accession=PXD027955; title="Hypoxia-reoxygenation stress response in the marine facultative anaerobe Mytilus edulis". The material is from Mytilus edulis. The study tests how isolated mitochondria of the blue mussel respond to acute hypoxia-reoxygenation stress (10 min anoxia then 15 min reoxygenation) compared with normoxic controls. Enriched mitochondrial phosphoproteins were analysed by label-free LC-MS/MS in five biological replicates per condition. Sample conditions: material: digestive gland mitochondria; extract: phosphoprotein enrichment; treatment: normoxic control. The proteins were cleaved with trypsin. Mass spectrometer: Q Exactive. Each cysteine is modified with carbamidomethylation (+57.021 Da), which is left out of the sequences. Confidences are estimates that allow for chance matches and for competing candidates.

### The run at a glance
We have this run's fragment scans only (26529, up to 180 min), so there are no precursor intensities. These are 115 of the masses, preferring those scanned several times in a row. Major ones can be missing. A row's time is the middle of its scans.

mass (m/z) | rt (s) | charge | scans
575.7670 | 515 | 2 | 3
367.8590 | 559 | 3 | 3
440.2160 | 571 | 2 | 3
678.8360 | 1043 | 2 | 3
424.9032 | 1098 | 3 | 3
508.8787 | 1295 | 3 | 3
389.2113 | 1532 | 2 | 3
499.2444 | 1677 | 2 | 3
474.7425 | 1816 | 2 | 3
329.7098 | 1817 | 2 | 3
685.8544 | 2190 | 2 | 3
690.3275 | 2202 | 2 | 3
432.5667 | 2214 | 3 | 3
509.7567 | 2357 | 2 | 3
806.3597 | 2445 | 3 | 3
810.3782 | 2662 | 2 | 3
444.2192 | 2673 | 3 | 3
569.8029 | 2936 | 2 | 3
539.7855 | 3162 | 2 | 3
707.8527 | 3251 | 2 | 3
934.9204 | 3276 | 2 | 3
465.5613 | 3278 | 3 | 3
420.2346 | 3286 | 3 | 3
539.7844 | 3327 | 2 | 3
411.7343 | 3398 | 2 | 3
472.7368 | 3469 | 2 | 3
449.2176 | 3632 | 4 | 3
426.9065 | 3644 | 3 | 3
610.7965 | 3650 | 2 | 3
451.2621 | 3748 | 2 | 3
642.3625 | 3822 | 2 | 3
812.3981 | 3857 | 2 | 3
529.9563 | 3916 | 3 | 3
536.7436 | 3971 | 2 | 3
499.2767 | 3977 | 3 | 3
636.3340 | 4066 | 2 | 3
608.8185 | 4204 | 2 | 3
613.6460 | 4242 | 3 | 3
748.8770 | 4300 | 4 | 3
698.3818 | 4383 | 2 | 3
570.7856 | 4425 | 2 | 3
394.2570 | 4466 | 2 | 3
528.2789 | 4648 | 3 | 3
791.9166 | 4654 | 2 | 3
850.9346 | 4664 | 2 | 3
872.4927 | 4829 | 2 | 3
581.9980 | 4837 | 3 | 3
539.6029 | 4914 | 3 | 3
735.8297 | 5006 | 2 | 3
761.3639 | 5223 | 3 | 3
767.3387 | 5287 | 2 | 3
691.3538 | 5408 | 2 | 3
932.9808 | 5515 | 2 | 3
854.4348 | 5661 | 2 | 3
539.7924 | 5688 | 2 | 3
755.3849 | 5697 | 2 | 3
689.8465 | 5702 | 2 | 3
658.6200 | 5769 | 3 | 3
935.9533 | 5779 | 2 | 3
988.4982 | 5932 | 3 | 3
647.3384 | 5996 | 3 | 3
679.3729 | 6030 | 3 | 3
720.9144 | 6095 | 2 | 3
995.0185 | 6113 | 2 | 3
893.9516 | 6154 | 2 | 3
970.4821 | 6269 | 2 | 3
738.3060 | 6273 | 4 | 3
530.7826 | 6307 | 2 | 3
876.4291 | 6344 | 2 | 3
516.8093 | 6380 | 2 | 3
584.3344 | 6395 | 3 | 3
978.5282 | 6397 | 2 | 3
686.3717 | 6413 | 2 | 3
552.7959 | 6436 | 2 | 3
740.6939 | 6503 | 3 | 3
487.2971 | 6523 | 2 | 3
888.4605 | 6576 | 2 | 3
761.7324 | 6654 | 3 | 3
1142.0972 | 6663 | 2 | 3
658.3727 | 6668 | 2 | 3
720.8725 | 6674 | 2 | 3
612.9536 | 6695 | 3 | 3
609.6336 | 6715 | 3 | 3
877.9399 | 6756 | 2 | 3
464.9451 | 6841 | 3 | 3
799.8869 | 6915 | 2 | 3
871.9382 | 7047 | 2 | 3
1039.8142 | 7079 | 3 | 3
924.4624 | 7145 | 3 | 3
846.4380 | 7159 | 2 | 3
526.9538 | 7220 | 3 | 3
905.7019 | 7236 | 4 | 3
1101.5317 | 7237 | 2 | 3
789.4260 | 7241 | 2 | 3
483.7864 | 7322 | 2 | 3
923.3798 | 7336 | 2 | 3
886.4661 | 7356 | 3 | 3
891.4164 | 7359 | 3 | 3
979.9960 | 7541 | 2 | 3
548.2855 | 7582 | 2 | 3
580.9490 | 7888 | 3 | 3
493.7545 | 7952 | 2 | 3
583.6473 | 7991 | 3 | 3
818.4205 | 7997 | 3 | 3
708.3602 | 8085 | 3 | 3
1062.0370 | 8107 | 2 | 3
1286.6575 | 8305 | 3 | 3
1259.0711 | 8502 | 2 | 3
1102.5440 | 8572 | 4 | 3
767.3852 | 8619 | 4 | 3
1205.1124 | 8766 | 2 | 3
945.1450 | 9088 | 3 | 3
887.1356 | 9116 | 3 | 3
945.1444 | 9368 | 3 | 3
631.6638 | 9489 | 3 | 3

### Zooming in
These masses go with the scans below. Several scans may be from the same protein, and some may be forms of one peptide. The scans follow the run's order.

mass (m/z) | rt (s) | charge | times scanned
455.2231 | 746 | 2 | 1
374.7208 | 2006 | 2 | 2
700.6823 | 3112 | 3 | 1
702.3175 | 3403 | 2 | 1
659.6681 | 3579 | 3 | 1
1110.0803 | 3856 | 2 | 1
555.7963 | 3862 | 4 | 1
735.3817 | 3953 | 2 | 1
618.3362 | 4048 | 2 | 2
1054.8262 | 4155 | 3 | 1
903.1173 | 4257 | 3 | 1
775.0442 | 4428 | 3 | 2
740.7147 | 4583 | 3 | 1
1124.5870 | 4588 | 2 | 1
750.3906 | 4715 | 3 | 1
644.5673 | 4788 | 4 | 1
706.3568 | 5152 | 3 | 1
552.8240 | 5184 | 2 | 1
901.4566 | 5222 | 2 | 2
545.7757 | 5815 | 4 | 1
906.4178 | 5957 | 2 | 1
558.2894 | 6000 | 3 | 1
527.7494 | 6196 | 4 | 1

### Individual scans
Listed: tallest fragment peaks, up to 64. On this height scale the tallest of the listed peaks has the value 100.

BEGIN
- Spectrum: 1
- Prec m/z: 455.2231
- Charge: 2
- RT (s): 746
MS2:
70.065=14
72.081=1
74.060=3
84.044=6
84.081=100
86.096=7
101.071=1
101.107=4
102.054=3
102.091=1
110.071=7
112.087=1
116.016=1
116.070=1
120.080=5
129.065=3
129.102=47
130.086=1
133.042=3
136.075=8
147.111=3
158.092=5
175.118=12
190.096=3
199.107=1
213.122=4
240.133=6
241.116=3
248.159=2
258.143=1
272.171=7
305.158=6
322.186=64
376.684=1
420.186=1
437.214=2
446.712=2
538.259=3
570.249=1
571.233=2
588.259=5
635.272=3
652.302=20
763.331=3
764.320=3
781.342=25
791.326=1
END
Explained peaks:
175.118,y1 +R
322.186,y2 +F
437.214,y3 +D
538.259,y4 +T
652.302,y5 +N
781.342,y6 +E
258.143,b2 +KE
588.259,b5 +NTD
158.092,y1-NH3
305.158,y2-NH3
420.186,y3-NH3
635.272,y5-NH3
763.331,y6-H2O
764.320,y6-NH3
240.133,b2-H2O
241.116,b2-NH3
570.249,b5-H2O
571.233,b5-NH3
101.107,a1
446.712,precursor-NH3(2+)
74.060,imm T
84.044,imm E-H2O
84.081,imm K-NH3
102.054,imm E
112.087,imm R-NH3
120.080,imm F
Candidate peptides:
* KENTDFR: high
From: SLC9A3R1 (MEDL_3036, A0A8S3PUB7)

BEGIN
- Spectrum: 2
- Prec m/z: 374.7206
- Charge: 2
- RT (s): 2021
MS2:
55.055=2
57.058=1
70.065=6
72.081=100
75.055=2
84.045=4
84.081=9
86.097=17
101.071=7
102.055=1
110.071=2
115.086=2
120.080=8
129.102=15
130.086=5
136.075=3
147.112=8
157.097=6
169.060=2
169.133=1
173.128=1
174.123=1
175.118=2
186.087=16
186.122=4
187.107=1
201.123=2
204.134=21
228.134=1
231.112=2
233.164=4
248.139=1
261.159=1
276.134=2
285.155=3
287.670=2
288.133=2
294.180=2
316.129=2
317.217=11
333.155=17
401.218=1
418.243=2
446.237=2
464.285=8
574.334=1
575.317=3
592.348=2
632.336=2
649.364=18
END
Explained peaks:
147.112,y1 +K
204.134,y2 +G
317.217,y3 +I
464.285,y4 +F
592.348,y5 +Q
649.364,y6 +G
157.097,b2 +VG
285.155,b3 +Q
130.086,y1-NH3
186.122,y2-H2O
187.107,y2-NH3
575.317,y5-NH3
632.336,y6-NH3
129.102,a2
186.087,int(GQ)
233.164,int(FI-CO)
248.139,int(QF-CO)
261.159,int(FI)
276.134,int(QF)
333.155,int(GQF)
446.237,int(GQFI)
72.081,imm V
84.045,imm Q-NH3
84.081,imm K-NH3
86.097,imm L/I
101.071,imm Q
120.080,imm F
Candidate peptides:
* VGQFIGK: high
From: SLC9A3R1 (MEDL_3036, A0A8S3PUB7)

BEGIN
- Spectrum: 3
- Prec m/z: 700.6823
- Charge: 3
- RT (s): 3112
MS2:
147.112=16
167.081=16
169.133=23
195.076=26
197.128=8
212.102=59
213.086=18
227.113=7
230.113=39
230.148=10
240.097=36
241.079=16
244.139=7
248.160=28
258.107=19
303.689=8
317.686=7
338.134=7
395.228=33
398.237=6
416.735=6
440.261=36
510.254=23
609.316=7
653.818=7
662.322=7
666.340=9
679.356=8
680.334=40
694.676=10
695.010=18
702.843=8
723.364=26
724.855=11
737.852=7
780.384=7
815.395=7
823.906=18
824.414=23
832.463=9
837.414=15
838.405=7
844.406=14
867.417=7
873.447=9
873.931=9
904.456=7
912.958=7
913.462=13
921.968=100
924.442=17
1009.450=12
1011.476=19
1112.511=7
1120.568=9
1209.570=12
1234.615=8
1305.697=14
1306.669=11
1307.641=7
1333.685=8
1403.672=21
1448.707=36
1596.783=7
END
Explained peaks:
147.112,y1 +K
248.160,y2 +T
395.228,y3 +F
510.254,y4 +D
609.316,y5 +V
666.340,y6 +G
723.364,y7 +G
837.414,y8 +N
924.442,y9 +S
1011.476,y10 +S
1112.511,y11 +T
1209.570,y12 +P
653.818,y13(2+) +P
1403.672,y14 +P
780.384,y15(2+) +R
823.906,y16(2+) +S
873.447,y17(2+) +V
921.968,y18(2+) +P
258.107,b2 +QE
230.148,y2-H2O
815.395,y16-NH3(2+)
912.958,y18-H2O(2+)
913.462,y18-NH3(2+)
240.097,b2-H2O
241.079,b2-NH3
338.134,b3-NH3
679.356,b6-H2O
680.334,b6-NH3
737.852,b15-NH3(2+)
844.406,b17-H2O(2+)
230.113,a2
694.676,precursor-H2O(3+)
695.010,precursor-NH3(3+)
169.133,int(PV-CO)
197.128,int(PV)
244.139,int(SR)
440.261,int(PVSR)
824.414,y16(2+) M+1
Candidate peptides:
* QEPVSRPPPTSSNGGVDFTK: high
From: SLC9A3R1 (MEDL_3036, A0A8S3PUB7)

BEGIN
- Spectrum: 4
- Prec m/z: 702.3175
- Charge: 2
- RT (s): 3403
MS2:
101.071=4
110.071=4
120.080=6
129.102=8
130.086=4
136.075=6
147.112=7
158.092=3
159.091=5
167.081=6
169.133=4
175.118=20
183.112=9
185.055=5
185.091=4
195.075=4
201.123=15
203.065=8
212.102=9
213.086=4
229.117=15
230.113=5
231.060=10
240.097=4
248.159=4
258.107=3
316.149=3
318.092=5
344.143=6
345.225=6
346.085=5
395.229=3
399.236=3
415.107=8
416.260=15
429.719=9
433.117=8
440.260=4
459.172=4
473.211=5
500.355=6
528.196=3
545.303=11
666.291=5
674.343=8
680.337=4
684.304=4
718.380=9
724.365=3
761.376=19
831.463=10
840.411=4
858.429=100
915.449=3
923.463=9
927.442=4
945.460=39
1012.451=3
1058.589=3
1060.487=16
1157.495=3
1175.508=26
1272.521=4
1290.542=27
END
Explained peaks:
175.118,y1 +R
345.225,y3 +GL
416.260,y4 +A
545.303,y5 +E
674.343,y6 +E
858.429,y8 +P(ox)A
429.719,y8(2+)
945.460,y9 +S
1060.487,y10 +D
1175.508,y11 +D
1290.542,y12 +D
229.117,b2 +ID
344.143,b3 +D
459.172,b4 +D
158.092,y1-NH3
399.236,y4-NH3
840.411,y8-H2O
927.442,y9-H2O
1157.495,y11-H2O
1272.521,y12-H2O
528.196,b5-H2O
201.123,a2
316.149,a3
185.055,int(DS-H2O)
185.091,int(P(ox)A)
203.065,int(DS)
231.060,int(DD)
240.097,int(EAG-H2O)
258.107,int(EAG)
318.092,int(DDS)
346.085,int(DDD)
433.117,int(DDDS)
Candidate peptides:
* IDDDSP(ox)AEEAGLR: low
From: SLC9A3R1 (MEDL_3036, A0A8S3PUB7), if the peptide is right

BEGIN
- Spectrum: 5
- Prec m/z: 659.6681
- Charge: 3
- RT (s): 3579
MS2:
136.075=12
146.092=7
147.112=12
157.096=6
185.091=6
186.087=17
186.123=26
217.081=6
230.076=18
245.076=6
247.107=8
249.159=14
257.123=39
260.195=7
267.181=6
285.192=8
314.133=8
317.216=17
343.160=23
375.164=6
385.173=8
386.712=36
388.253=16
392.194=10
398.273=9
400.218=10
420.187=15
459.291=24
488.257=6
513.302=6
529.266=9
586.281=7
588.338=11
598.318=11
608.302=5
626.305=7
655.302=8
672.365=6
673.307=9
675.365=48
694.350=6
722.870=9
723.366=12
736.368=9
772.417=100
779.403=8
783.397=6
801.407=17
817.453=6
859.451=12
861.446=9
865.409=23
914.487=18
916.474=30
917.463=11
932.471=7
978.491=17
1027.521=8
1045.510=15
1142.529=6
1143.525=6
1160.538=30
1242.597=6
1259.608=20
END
Explained peaks:
147.112,y1 +K
260.195,y2 +L
317.216,y3 +G
388.253,y4 +A
459.291,y5 +A
588.338,y6 +E
675.365,y7 +S
772.417,y8 +P
386.712,y8(2+)
859.451,y9 +S
916.474,y10 +G
1045.510,y11 +E
1160.538,y12 +D
1259.608,y13 +V
694.350,y14(2+) +K
722.870,y15(2+) +G
779.403,y16(2+) +I
257.123,b3 +AGQ
420.187,b4 +Y
817.453,b8
932.471,b9 +D
1142.529,y12-H2O
1143.525,y12-NH3
392.194,a4
157.096,int(SP-CO)
185.091,int(SP)
186.087,int(GQ)
186.123,int(GK)
217.081,int(SE)
245.076,int(DE)
285.192,int(GKV)
314.133,int(PSE)
385.173,int(PSEA)
398.273,int(IGKV)
400.218,int(GKVD)
136.075,imm Y
723.366,y15(2+) M+1
Candidate peptides:
* AGQYIGKVDEGSPSEAAGLK: high
From: SLC9A3R1 (MEDL_3036, A0A8S3PUB7)

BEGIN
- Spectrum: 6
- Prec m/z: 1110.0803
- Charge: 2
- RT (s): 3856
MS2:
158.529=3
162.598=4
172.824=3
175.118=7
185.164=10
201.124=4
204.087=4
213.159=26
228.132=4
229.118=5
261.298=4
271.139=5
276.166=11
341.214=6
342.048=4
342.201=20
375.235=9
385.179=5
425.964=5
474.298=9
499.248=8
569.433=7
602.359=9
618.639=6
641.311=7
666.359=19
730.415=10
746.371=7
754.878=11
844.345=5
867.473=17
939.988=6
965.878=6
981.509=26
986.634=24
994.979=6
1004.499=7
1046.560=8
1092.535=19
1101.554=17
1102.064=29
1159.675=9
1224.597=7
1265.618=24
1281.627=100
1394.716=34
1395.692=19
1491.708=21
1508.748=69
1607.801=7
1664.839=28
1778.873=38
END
Explained peaks:
175.118,y1 +R
276.166,y2 +T
375.235,y3 +V
474.298,y4 +V
602.359,y5 +Q
730.415,y6 +Q
867.473,y7 +H
981.509,y8 +N
1224.597,y10 +NE
1281.627,y11 +G
641.311,y11(2+)
1394.716,y12 +I
1508.748,y13 +N
754.878,y13(2+)
1607.801,y14 +V
1664.839,y15 +G
1778.873,y16 +N
213.159,b2 +IV
342.201,b3 +E
1092.535,y9-H2O
1491.708,y13-NH3
746.371,y13-NH3(2+)
994.979,y18-H2O(2+)
185.164,a2
1101.554,precursor-NH3(2+)
201.124,int(VT)
228.132,int(NI)
229.118,int(VE)
271.139,int(VNG)
385.179,int(NGVN)
1102.064,precursor-NH3(2+) M+1
Candidate peptides:
* IVEVNGVNIGNENHQQVVTR: high
From: SLC9A3R1 (MEDL_3036, A0A8S3PUB7)

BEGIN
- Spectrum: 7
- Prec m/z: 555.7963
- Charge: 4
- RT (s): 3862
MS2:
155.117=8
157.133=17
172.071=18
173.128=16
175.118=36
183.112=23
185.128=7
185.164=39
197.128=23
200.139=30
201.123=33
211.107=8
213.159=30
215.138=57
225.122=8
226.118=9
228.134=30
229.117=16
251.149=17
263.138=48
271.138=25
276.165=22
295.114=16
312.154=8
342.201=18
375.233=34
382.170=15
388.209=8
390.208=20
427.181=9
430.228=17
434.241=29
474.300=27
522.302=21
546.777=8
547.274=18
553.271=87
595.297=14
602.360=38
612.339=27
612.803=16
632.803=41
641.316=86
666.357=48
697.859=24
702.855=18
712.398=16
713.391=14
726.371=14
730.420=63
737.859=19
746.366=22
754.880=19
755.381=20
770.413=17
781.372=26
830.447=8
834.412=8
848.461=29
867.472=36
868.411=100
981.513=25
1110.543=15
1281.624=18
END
Explained peaks:
175.118,y1 +R
276.165,y2 +T
375.233,y3 +V
474.300,y4 +V
602.360,y5 +Q
730.420,y6 +Q
867.472,y7 +H
434.241,y7(2+)
981.513,y8 +N
612.803,y10(2+) +NE
1281.624,y11 +G
641.316,y11(2+)
697.859,y12(2+) +I
754.880,y13(2+) +N
213.159,b2 +IV
342.201,b3 +E
612.339,b6 +VNG
712.398,y6-H2O
713.391,y6-NH3
546.777,y9-H2O(2+)
547.274,y9-NH3(2+)
632.803,y11-NH3(2+)
746.366,y13-NH3(2+)
595.297,b6-NH3
185.164,a2
172.071,int(NG)
173.128,int(VT-CO)
183.112,int(VT-H2O)
200.139,int(NI-CO)
201.123,int(VT)
211.107,int(VE-H2O)
228.134,int(NI)
229.117,int(VE)
271.138,int(VNG)
755.381,y13(2+) M+1
Candidate peptides:
* IVEVNGVNIGNENHQQVVTR via the M+1 peak: high
From: SLC9A3R1 (MEDL_3036, A0A8S3PUB7)

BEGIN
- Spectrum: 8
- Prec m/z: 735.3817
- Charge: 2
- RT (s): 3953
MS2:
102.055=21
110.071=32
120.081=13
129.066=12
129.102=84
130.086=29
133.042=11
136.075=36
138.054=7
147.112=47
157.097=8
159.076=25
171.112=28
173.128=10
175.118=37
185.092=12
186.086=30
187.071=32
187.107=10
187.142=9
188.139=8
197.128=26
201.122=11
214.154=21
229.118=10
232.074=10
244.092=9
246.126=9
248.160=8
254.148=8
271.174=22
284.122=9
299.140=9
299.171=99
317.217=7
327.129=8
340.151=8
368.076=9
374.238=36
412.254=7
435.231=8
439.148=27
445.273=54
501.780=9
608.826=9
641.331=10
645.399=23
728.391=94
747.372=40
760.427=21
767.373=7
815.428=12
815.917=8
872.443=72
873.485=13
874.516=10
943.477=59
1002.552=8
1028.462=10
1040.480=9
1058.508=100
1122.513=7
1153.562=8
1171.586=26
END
Explained peaks:
147.112,y1 +K
317.217,y3 +GL
374.238,y4 +G
445.273,y5 +A
728.391,y8 +PAD
815.428,y9 +S
872.443,y10 +G
943.477,y11 +A
1058.508,y12 +D
1171.586,y13 +I
171.112,b2 +IG
299.171,b3 +Q
412.254,b4 +I
129.102,y1-H2O
130.086,y1-NH3
641.331,y14-H2O(2+)
271.174,a3
129.066,int(AG)
157.097,int(SP-CO)
159.076,int(DA-CO)
185.092,int(SP)
186.086,int(GQ)
187.071,int(DA)
201.122,int(ID-CO)
229.118,int(ID)
244.092,int(DAG)
284.122,int(PAD)
Candidate peptides:
* IGQIDAGSPADAGGLK: high
From: SLC9A3R1 (MEDL_3036, A0A8S3PUB7)

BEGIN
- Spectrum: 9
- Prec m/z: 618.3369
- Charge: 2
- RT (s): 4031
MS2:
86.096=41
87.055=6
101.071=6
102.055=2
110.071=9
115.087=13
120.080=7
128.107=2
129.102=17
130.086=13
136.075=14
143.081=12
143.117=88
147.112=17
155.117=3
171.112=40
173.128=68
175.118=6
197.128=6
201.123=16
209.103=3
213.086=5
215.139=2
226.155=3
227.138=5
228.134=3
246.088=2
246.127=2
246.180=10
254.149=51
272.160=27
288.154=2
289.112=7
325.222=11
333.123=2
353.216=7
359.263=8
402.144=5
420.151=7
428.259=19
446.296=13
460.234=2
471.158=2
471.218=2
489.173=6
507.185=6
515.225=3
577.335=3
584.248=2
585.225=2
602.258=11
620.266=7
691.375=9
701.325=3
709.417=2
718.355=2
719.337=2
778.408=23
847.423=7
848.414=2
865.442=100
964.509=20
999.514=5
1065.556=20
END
Explained peaks:
147.112,y1 +K
246.180,y2 +V
359.263,y3 +I
446.296,y4 +S
577.335,y5 +M
691.375,y6 +N
778.408,y7 +S
865.442,y8 +S
964.509,y9 +V
1065.556,y10 +T
171.112,b2 +GI
272.160,b3 +T
129.102,y1-H2O
130.086,y1-NH3
847.423,y8-H2O
848.414,y8-NH3
254.149,b3-H2O
353.216,b4-H2O
143.117,a2
173.128,int(TV-CO)
197.128,int(IT-H2O)
201.123,int(TV)
215.139,int(IT)
246.088,int(NM)
288.154,int(TVS)
289.112,int(SSN)
333.123,int(SNM)
420.151,int(SSNM)
86.096,imm L/I
87.055,imm N
Candidate peptides:
* GITVSSNMSIVK: high
From: SLC9A3R1 (MEDL_3036, A0A8S3PUB7)

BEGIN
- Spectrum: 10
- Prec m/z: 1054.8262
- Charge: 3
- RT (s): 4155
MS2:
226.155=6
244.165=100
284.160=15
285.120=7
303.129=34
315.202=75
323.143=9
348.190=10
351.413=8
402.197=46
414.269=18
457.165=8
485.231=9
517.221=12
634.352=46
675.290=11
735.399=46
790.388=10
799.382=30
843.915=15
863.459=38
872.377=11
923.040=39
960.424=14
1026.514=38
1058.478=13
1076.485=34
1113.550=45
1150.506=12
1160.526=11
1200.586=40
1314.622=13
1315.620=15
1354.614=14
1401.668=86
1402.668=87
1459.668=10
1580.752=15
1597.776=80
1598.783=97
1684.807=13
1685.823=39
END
Explained peaks:
244.165,y2 +PK
315.202,y3 +A
414.269,y4 +V
634.352,y6 +GY
735.399,y7 +T
863.459,y8 +Q
1026.514,y9 +Y
1113.550,y10 +S
1200.586,y11 +S
1314.622,y12 +N
1401.668,y13 +S
1597.776,y15 +PV
799.382,y15(2+)
1684.807,y16 +S
303.129,b3 +SSQ
402.197,b4 +V
517.221,b5 +N(deam)
675.290,b7 +GT
1076.485,b11
226.155,y2-H2O
1580.752,y15-NH3
790.388,y15-H2O(2+)
285.120,b3-H2O
1058.478,b11-H2O
284.160,int(SPV)
485.231,int(PVSNS)
1315.620,y12 M+1
1402.668,y13 M+1
1598.783,y15 M+1
1685.823,y16 M+1
Candidate peptides:
* SSQVN(deam)GTSTNVTNNASPVSNSSYQTGYVAPK via the M+2 peak: fairly high
From: SLC9A3R1 (MEDL_3036, A0A8S3PUB7)

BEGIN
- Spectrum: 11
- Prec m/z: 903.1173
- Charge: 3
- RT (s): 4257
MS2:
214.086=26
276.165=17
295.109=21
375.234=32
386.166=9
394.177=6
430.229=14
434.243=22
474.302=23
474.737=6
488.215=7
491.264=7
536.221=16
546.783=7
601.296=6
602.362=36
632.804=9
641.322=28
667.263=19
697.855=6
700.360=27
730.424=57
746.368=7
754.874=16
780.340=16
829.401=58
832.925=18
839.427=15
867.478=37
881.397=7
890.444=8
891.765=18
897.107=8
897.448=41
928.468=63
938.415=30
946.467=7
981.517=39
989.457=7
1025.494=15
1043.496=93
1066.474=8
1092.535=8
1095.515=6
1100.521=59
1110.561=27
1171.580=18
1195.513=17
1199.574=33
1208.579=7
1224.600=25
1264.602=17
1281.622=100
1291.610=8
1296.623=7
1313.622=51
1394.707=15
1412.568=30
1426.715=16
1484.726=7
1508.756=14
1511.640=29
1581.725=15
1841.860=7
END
Against scan 6, this peptide measures about 488.18 Da heavier. The peaks in common include that scan's y7, y8, y10, y11, y11(2+), y12, y13 and y13(2+).
Explained peaks:
276.165,y2 +TR
375.234,y3 +V
474.302,y4 +V
602.362,y5 +Q
730.424,y6 +Q
867.478,y7 +H
434.243,y7(2+)
981.517,y8 +N
491.264,y8(2+)
1110.561,y9 +E
1224.600,y10 +N
1281.622,y11 +G
641.322,y11(2+)
1394.707,y12 +I
697.855,y12(2+)
1508.756,y13 +N
754.874,y13(2+)
832.925,y15(2+) +GV
890.444,y16(2+) +N(deam)
488.215,b4
601.296,b5 +I
700.360,b6 +V
829.401,b7 +E
928.468,b8 +V
1043.496,b9 +N(deam)
1100.521,b10 +G
1199.574,b11 +V
1313.622,b12 +N
1426.715,b13 +I
989.457,b18(2+)
1092.535,y9-H2O
546.783,y9-H2O(2+)
1264.602,y11-NH3
632.804,y11-NH3(2+)
746.368,y13-NH3(2+)
1025.494,b9-H2O
1296.623,b12-NH3
897.107,precursor-H2O(3+)
897.448,precursor-NH3(3+)
386.166,int(N(deam)GVN)
Candidate peptides:
* ESDRIVEVN(deam)GVNIGNENHQQVVTR: high
From: SLC9A3R1 (MEDL_3036, A0A8S3PUB7)

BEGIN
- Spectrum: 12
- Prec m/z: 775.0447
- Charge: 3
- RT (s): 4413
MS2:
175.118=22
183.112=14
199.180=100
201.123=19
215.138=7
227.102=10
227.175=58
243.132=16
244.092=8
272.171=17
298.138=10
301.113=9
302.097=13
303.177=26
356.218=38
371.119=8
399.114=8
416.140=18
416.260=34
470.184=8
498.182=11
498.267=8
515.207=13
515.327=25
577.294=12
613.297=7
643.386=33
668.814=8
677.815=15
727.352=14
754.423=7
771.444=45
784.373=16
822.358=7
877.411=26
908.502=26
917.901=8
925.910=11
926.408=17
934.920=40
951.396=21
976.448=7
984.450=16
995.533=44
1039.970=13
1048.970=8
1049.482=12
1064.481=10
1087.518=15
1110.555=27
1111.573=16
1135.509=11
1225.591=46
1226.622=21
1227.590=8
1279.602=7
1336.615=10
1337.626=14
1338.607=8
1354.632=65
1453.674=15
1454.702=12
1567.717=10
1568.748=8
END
Explained peaks:
175.118,y1 +R
303.177,y2 +Q
416.260,y3 +I
515.327,y4 +V
643.386,y5 +Q
771.444,y6 +Q
908.502,y7 +H
995.533,y8 +S
498.267,y8(2+)
1110.555,y9 +D
1225.591,y10 +D
613.297,y10(2+)
1354.632,y11 +E
677.815,y11(2+)
727.352,y12(2+) +V
784.373,y13(2+) +N
877.411,y15(2+) +GE
934.920,y16(2+) +N(deam)
984.450,y17(2+) +V
1048.970,y18(2+) +E
227.175,b2 +II
356.218,b3 +E
754.423,y6-NH3
1336.615,y11-H2O
668.814,y11-H2O(2+)
925.910,y16-H2O(2+)
926.408,y16-NH3(2+)
1039.970,y18-H2O(2+)
199.180,a2
215.138,int(IE-CO)
243.132,int(IE)
244.092,int(EN)
301.113,int(GEN)
302.097,int(N(deam)GE)
416.140,int(N(deam)GEN)
1337.626,y11-H2O M+1
Candidate peptides:
* IIEVN(deam)GENVEDDSHQQVIQR: high
From: SLC9A3R1 (MEDL_3036, A0A8S3PUB7)

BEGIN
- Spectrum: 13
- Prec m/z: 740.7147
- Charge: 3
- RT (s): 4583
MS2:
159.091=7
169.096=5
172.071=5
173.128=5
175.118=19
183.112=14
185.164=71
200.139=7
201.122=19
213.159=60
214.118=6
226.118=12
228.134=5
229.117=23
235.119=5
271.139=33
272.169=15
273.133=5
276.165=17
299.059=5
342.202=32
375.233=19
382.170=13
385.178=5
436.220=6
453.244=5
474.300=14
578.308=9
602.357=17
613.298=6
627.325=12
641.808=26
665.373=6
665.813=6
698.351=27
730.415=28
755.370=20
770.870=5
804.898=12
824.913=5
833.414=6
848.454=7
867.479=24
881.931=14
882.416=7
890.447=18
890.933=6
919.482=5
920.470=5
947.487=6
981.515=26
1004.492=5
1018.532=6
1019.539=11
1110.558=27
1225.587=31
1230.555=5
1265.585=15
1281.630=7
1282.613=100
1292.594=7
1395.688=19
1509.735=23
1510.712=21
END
Relative to scan 6, this peptide measures about 0.98 Da heavier. The peaks in common include that scan's y1, y2, y3, y4, y5, y6, y7 and y8. Shifted by that mass, divided by the ion's charge: scan 6's y10 to 1225.587, y11 to 1282.613, y11(2+) to 641.808, y12 to 1395.688, y13 to 1509.735.
Explained peaks:
175.118,y1 +R
276.165,y2 +T
375.233,y3 +V
474.300,y4 +V
602.357,y5 +Q
730.415,y6 +Q
867.479,y7 +H
981.515,y8 +N
1225.587,y10 +N(deam)E
613.298,y10(2+)
1282.613,y11 +G
641.808,y11(2+)
1395.688,y12 +I
698.351,y12(2+)
1509.735,y13 +N
755.370,y13(2+)
804.898,y14(2+) +V
833.414,y15(2+) +G
890.447,y16(2+) +N
1004.492,y18(2+) +EV
213.159,b2 +IV
342.202,b3 +E
1265.585,y11-NH3
824.913,y15-NH3(2+)
881.931,y16-NH3(2+)
185.164,a2
172.071,int(NG)
173.128,int(VT-CO)
183.112,int(VT-H2O)
200.139,int(NI-CO)
201.122,int(VT)
214.118,int(VN)
228.134,int(NI)
229.117,int(VE)
271.139,int(VNG)
385.178,int(NGVN)
Candidate peptides:
* IVEVNGVNIGN(deam)ENHQQVVTR: high
From: SLC9A3R1 (MEDL_3036, A0A8S3PUB7)

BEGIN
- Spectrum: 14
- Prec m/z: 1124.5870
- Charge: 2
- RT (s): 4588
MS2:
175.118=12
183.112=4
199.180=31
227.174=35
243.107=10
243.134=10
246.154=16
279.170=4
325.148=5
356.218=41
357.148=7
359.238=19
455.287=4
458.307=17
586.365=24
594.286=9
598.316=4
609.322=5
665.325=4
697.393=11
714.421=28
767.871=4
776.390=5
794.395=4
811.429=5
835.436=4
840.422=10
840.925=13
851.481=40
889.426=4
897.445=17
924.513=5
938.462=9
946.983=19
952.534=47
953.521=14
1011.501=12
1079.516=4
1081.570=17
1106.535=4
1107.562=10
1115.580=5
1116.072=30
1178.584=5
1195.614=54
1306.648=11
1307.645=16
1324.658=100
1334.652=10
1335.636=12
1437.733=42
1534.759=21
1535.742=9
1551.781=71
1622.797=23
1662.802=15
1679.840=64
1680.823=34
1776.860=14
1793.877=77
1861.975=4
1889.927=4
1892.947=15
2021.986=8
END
Explained peaks:
175.118,y1 +R
246.154,y2 +A
359.238,y3 +I
458.307,y4 +V
586.365,y5 +Q
714.421,y6 +Q
851.481,y7 +H
952.534,y8 +T
1081.570,y9 +E
1195.614,y10 +N
598.316,y10(2+)
1324.658,y11 +E
1437.733,y12 +I
1551.781,y13 +N
776.390,y13(2+)
1679.840,y15 +GA
840.422,y15(2+)
1793.877,y16 +N
897.445,y16(2+)
1892.947,y17 +V
946.983,y17(2+)
2021.986,y18 +E
1011.501,y18(2+)
227.174,b2 +IL
356.218,b3 +E
455.287,b4 +V
697.393,b7 +NGA
811.429,b8 +N
924.513,b9 +I
1534.759,b14
767.871,b14(2+)
1662.802,b15 +Q
1889.927,b17 +QV
1178.584,y10-NH3
1306.648,y11-H2O
1776.860,y16-NH3
938.462,y17-NH3(2+)
609.322,b6-NH3
794.395,b8-NH3
199.180,a2
1115.580,precursor-H2O(2+)
1116.072,precursor-NH3(2+)
243.107,int(NGA)
243.134,int(LE)
357.148,int(NGAN)
840.925,y15(2+) M+1
1307.645,y11-H2O M+1
Candidate peptides:
* ILEVNGANIENETHQQVIAR: high
From: SLC9A3R1 (MEDL_3036, A0A8S3PUB7)

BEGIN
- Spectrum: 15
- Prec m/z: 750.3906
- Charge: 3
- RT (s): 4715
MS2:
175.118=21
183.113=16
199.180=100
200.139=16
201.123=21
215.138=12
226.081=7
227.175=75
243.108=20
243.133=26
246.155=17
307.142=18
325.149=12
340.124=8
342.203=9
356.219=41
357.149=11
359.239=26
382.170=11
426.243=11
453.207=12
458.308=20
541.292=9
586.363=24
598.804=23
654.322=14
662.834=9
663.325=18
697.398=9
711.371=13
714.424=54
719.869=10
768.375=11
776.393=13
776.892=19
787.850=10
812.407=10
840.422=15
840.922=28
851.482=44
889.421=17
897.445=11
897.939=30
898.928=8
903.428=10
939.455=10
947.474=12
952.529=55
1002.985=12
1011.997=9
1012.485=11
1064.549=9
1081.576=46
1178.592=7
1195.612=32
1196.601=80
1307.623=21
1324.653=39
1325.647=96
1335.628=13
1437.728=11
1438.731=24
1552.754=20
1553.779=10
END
Against scan 14, this peptide measures about 0.99 Da heavier. The peaks in common include that scan's y2, y3, y4, y5, y6, y7, y8 and y9. Moved by the same mass, divided by the ion's charge: that scan's b14(2+) to 768.375, y10 to 1196.601, y10(2+) to 598.804, y11 to 1325.647, y12 to 1438.731.
Explained peaks:
175.118,y1 +R
246.155,y2 +A
359.239,y3 +I
458.308,y4 +V
586.363,y5 +Q
714.424,y6 +Q
851.482,y7 +H
426.243,y7(2+)
952.529,y8 +T
1081.576,y9 +E
541.292,y9(2+)
1196.601,y10 +N(deam)
598.804,y10(2+)
1325.647,y11 +E
663.325,y11(2+)
1438.731,y12 +I
719.869,y12(2+)
1552.754,y13 +N
776.892,y13(2+)
812.407,y14(2+) +A
840.922,y15(2+) +G
897.939,y16(2+) +N
947.474,y17(2+) +V
1011.997,y18(2+) +E
227.175,b2 +IL
356.219,b3 +E
697.398,b7
768.375,b14(2+)
1064.549,y9-NH3
1178.592,y10-H2O
1307.623,y11-H2O
654.322,y11-H2O(2+)
889.421,y16-NH3(2+)
1002.985,y18-H2O(2+)
199.180,a2
215.138,int(LE-CO)
243.108,int(NGA)
243.133,int(LE)
342.203,int(LEV)
357.149,int(NGAN)
Candidate peptides:
* ILEVNGANIEN(deam)ETHQQVIAR: fairly high
From: SLC9A3R1 (MEDL_3036, A0A8S3PUB7)

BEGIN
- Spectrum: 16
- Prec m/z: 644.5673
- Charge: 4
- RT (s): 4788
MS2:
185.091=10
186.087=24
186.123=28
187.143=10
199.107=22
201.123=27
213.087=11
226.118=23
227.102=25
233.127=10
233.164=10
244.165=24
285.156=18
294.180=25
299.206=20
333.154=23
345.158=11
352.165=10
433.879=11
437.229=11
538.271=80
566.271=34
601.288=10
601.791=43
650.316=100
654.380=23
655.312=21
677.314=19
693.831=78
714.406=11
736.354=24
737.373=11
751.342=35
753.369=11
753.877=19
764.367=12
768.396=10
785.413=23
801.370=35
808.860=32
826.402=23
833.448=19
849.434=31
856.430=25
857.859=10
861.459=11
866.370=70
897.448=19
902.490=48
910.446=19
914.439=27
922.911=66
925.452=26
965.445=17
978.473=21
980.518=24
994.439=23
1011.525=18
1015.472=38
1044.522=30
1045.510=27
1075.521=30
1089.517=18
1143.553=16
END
Explained peaks:
437.229,y8(2+)
566.271,y10(2+) +EE
601.791,y11(2+) +A
650.316,y12(2+) +P
433.879,y12(3+)
693.831,y13(2+) +S
751.342,y14(2+) +D
808.860,y15(2+) +D
866.370,y16(2+) +D
922.911,y17(2+) +I
1015.472,y19(2+) +GK
677.314,y19(3+)
285.156,b3 +VGQ
856.430,y8-NH3
857.859,y16-NH3(2+)
299.206,int(IGK)
333.154,int(GQF)
Candidate peptides:
* VGQFIGKIDDDSPAEEAGLREGDR via the M+1 peak: fairly high
From: SLC9A3R1 (MEDL_3036, A0A8S3PUB7)

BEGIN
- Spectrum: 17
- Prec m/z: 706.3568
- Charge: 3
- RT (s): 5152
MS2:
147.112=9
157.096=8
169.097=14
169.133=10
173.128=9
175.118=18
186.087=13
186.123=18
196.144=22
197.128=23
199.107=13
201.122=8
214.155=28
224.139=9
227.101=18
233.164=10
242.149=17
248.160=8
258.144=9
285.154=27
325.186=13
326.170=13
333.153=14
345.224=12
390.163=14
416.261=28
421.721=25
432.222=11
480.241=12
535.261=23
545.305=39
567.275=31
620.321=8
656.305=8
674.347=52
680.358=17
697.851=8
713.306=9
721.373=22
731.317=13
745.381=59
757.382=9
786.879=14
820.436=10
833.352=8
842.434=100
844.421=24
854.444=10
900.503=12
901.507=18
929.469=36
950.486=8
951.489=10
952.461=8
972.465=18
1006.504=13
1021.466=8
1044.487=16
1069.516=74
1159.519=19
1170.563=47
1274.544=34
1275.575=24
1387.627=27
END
Explained peaks:
175.118,y1 +R
345.224,y3 +GL
416.261,y4 +A
674.347,y6 +EE
745.381,y7 +A
842.434,y8 +P
421.721,y8(2+)
929.469,y9 +S
1044.487,y10 +D
1159.519,y11 +D
1274.544,y12 +D
1387.627,y13 +I
157.096,b2 +VG
285.154,b3 +Q
432.222,b4 +F
545.305,b5 +I
786.879,b15(2+)
972.465,y18-NH3(2+)
1170.563,b11-H2O
169.097,int(PA)
186.087,int(GQ)
186.123,int(GK)
242.149,int(AGL)
333.153,int(GQF)
Candidate peptides:
* VGQFIGKIDDDSPAEEAGLR: high
From: SLC9A3R1 (MEDL_3036, A0A8S3PUB7)

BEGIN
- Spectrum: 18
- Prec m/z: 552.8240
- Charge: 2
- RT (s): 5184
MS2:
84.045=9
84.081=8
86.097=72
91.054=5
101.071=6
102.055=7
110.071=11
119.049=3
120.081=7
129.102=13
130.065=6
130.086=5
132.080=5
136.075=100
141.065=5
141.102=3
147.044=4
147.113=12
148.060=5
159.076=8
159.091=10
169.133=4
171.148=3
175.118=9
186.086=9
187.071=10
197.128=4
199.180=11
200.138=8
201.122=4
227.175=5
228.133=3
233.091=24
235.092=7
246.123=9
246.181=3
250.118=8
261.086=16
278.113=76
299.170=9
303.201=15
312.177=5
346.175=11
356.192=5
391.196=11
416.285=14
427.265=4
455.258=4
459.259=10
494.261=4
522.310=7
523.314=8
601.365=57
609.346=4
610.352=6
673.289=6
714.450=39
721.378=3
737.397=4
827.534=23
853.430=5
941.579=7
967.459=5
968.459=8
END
Explained peaks:
147.113,y1 +K
246.181,y2 +V
303.201,y3 +G
416.285,y4 +L
601.365,y6 +GQ
714.450,y7 +I
827.534,y8 +L
941.579,y9 +N
278.113,b2 +YN
391.196,b3 +L
129.102,y1-H2O
130.086,y1-NH3
261.086,b2-NH3
250.118,a2
186.086,int(GQ)
199.180,int(LI-CO)
200.138,int(NL-CO)
227.175,int(LI)
228.133,int(NL)
299.170,int(IGQ)
356.192,int(GQLG)
84.045,imm Q-NH3
84.081,imm K-NH3
86.097,imm L/I
101.071,imm Q
136.075,imm Y
Candidate peptides:
* YNLIGQLGVK: high
From: Uncharacterized protein (MEDL_60639, A0A8S3UTK3)

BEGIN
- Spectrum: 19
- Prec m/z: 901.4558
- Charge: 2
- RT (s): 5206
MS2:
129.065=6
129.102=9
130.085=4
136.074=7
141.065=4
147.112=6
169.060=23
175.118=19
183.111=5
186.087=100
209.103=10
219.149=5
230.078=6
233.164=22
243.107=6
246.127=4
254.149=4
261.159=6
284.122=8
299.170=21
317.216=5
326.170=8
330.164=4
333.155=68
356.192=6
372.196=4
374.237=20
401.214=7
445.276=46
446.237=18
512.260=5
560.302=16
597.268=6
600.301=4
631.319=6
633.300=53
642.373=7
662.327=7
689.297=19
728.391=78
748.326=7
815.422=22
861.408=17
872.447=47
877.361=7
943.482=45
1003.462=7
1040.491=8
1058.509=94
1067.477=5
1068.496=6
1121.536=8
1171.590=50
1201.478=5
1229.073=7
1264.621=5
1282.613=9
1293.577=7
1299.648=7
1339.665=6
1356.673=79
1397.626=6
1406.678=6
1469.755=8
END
Relative to scan 8, the neutral mass is about 332.15 Da heavier. Shared peaks include that scan's y3, y4, y5, y8, y9, y10, y11 and y12. Moved by the same mass: that scan's b3 to 631.319 (b6 here).
Explained peaks:
147.112,y1 +K
317.216,y3 +GL
374.237,y4 +G
445.276,y5 +A
560.302,y6 +D
728.391,y8 +PA
815.422,y9 +S
872.447,y10 +G
943.482,y11 +A
1058.509,y12 +D
1299.648,y14 +QI
1356.673,y15 +G
1469.755,y16 +I
186.087,b2 +GQ
333.155,b3 +F
446.237,b4 +I
631.319,b6 +GQ
129.102,y1-H2O
130.085,y1-NH3
1040.491,y12-H2O
1282.613,y14-NH3
169.060,b2-NH3
129.065,int(AG)
233.164,int(FI-CO)
261.159,int(FI)
284.122,int(PAD)
299.170,int(IGQ)
Candidate peptides:
* GQFIGQIDAGSPADAGGLK: high
From: SLC9A3R1 (MEDL_3036, A0A8S3PUB7)

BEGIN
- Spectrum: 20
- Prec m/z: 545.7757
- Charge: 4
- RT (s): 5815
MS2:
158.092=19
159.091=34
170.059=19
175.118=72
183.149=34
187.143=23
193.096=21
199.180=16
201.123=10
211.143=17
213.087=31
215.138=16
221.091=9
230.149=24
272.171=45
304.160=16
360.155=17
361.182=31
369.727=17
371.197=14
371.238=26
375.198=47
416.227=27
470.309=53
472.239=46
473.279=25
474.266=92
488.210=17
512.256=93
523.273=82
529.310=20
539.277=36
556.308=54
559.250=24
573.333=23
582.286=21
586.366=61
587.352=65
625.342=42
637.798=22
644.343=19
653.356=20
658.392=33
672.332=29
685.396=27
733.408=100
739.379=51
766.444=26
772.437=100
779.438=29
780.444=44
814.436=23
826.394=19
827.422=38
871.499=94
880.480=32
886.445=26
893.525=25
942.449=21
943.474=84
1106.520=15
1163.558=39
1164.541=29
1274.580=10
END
Explained peaks:
175.118,y1 +R
304.160,y2 +E
375.198,y3 +A
512.256,y4 +H
625.342,y5 +L
739.379,y6 +N
886.445,y7 +F
943.474,y8 +G
472.239,y8(2+)
1106.520,y9 +Y
1163.558,y10 +G
582.286,y10(2+)
215.138,b2 +IT
529.310,b4 +KW
371.197,b6(2+) +PD
158.092,y1-NH3
1274.580,y11-NH3
637.798,y11-NH3(2+)
187.143,a2
360.155,int(PDF)
416.227,int(TKW)
488.210,int(PDFQ)
159.091,imm W
Candidate peptides:
* ITKWPDFQGYGFNLHAER via the M+1 peak: high
From: SLC9A3R1 (MEDL_3036, A0A8S3PUB7)

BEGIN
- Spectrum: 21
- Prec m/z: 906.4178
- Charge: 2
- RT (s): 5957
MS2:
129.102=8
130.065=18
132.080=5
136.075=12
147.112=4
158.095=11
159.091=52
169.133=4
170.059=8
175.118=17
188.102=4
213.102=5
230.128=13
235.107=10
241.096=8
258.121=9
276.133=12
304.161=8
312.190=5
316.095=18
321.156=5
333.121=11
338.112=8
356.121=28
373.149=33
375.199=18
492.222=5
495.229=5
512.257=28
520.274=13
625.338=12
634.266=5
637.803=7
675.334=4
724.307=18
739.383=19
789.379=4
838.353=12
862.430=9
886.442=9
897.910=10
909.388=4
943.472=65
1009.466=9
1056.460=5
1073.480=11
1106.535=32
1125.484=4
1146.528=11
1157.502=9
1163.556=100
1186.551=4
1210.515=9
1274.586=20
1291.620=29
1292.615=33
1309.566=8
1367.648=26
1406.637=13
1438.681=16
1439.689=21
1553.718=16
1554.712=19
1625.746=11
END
Explained peaks:
175.118,y1 +R
304.161,y2 +E
375.199,y3 +A
512.257,y4 +H
625.338,y5 +L
739.383,y6 +N
886.442,y7 +F
943.472,y8 +G
1106.535,y9 +Y
1163.556,y10 +G
1291.620,y11 +Q
1438.681,y12 +F
1553.718,y13 +D
258.121,b2 +WA
373.149,b3 +D
158.095,y1-NH3
495.229,y4-NH3
1146.528,y10-NH3
1274.586,y11-NH3
637.803,y11-NH3(2+)
230.128,a2
276.133,int(FQ)
136.075,imm Y
159.091,imm W
1292.615,y11 M+1
1439.689,y12 M+1
1554.712,y13 M+1
Candidate peptides:
* WADFQGYGFNLHAER via the M+1 peak: high
From: SLC9A3R1 (MEDL_3036, A0A8S3PUB7)

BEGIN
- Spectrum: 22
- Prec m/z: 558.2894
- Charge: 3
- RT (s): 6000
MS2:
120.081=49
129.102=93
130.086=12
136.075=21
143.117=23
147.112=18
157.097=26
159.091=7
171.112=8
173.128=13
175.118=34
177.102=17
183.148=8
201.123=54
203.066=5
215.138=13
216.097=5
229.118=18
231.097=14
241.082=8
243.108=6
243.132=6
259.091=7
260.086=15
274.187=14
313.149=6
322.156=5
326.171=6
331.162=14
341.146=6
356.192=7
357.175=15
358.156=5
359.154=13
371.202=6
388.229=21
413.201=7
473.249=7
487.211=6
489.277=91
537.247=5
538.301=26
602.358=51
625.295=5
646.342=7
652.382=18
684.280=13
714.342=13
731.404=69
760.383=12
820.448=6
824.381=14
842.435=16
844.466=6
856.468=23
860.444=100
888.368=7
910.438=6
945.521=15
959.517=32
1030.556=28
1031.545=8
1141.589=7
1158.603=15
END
Explained peaks:
175.118,y1 +R
274.187,y2 +V
388.229,y3 +N
489.277,y4 +T
602.358,y5 +I
731.404,y6 +E
860.444,y7 +E
959.517,y8 +V
1030.556,y9 +A
1158.603,y10 +Q
157.097,b2 +GV
359.154,b4 +SN(deam)
714.342,b8
371.202,y3-NH3
842.435,y7-H2O
1141.589,y10-NH3
341.146,b4-H2O
625.295,b7-H2O
129.102,a2
331.162,a4
143.117,int(AV-CO)
171.112,int(AV)
201.123,int(VE-CO)
203.066,int(SN(deam))
215.138,int(IT)
216.097,int(TN)
229.118,int(VE)
231.097,int(EE-CO)
241.082,int(EE-H2O)
243.132,int(EI)
259.091,int(EE)
260.086,int(SN(deam)G)
356.192,int(GVQA)
Candidate peptides:
* GVSN(deam)GVQAVEEITNVR: high
From: SLC9A3R1 (MEDL_3036, A0A8S3PUB7)

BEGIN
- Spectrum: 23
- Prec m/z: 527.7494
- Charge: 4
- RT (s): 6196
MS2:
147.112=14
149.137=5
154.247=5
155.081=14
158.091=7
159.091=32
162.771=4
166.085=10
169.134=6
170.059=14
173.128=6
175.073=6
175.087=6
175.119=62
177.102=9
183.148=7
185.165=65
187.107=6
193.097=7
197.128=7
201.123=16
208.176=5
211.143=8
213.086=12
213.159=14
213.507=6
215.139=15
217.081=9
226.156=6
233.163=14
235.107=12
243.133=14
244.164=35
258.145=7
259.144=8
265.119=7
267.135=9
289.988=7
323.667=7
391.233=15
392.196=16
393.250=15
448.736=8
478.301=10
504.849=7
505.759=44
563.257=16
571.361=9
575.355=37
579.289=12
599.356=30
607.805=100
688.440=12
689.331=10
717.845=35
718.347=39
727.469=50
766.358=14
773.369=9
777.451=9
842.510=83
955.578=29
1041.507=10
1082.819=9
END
Explained peaks:
175.119,y1 +R
323.667,y5(2+)
392.196,y6(2+) +H
448.736,y7(2+) +L
505.759,y8(2+) +N
579.289,y9(2+) +F
607.805,y10(2+) +G
689.331,y11(2+) +Y
717.845,y12(2+) +G
158.091,y1-NH3
766.358,y6-NH3
773.369,y13-NH3(2+)
159.091,imm W
718.347,y12(2+) M+1
Candidate peptides:
* WPDFQGYGFNLHAERDR: high
From: SLC9A3R1 (MEDL_3036, A0A8S3PUB7)

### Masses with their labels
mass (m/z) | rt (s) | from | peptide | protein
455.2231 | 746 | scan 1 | KENTDFR | SLC9A3R1 (A0A8S3PUB7)
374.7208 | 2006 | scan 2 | VGQFIGK | SLC9A3R1 (A0A8S3PUB7)
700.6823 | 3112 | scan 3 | QEPVSRPPPTSSNGGVDFTK | SLC9A3R1 (A0A8S3PUB7)
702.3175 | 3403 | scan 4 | IDDDSP(ox)AEEAGLR (only a guess) | SLC9A3R1 (A0A8S3PUB7), if the peptide is right
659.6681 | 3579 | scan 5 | AGQYIGKVDEGSPSEAAGLK | SLC9A3R1 (A0A8S3PUB7)
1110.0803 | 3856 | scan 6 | IVEVNGVNIGNENHQQVVTR | SLC9A3R1 (A0A8S3PUB7)
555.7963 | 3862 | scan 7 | IVEVNGVNIGNENHQQVVTR via the M+1 peak | SLC9A3R1 (A0A8S3PUB7)
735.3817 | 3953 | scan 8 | IGQIDAGSPADAGGLK | SLC9A3R1 (A0A8S3PUB7)
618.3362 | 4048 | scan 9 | GITVSSNMSIVK | SLC9A3R1 (A0A8S3PUB7)
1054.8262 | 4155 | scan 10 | SSQVN(deam)GTSTNVTNNASPVSNSSYQTGYVAPK via the M+2 peak | SLC9A3R1 (A0A8S3PUB7)
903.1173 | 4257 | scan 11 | ESDRIVEVN(deam)GVNIGNENHQQVVTR | SLC9A3R1 (A0A8S3PUB7)
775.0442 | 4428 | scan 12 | IIEVN(deam)GENVEDDSHQQVIQR | SLC9A3R1 (A0A8S3PUB7)
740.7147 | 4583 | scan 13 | IVEVNGVNIGN(deam)ENHQQVVTR | SLC9A3R1 (A0A8S3PUB7)
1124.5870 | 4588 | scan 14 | ILEVNGANIENETHQQVIAR | SLC9A3R1 (A0A8S3PUB7)
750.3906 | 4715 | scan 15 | ILEVNGANIEN(deam)ETHQQVIAR | SLC9A3R1 (A0A8S3PUB7)
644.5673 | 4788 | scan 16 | VGQFIGKIDDDSPAEEAGLREGDR via the M+1 peak | SLC9A3R1 (A0A8S3PUB7)
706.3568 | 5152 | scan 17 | VGQFIGKIDDDSPAEEAGLR | SLC9A3R1 (A0A8S3PUB7)
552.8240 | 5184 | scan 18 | YNLIGQLGVK | Uncharacterized protein (A0A8S3UTK3)
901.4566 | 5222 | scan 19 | GQFIGQIDAGSPADAGGLK | SLC9A3R1 (A0A8S3PUB7)
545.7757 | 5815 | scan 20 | ITKWPDFQGYGFNLHAER via the M+1 peak | SLC9A3R1 (A0A8S3PUB7)
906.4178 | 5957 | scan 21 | WADFQGYGFNLHAER via the M+1 peak | SLC9A3R1 (A0A8S3PUB7)
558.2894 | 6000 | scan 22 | GVSN(deam)GVQAVEEITNVR | SLC9A3R1 (A0A8S3PUB7)
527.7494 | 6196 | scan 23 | WPDFQGYGFNLHAERDR | SLC9A3R1 (A0A8S3PUB7)

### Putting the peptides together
- Scans 1, 2, 3, 5, 6, 7, 8, 9, 10, 11, 12, 13, 14, 15, 16, 17, 19, 20, 21, 22 and 23: 18 peptides of SLC9A3R1 (MEDL_3036, A0A8S3PUB7). These scans cover residues 35-78, 200-263, 288-299, 307-322, 342-356, 360-378, 383-402, 446-496 and 516-522 of its 531 residues. Scan 4 may belong here too.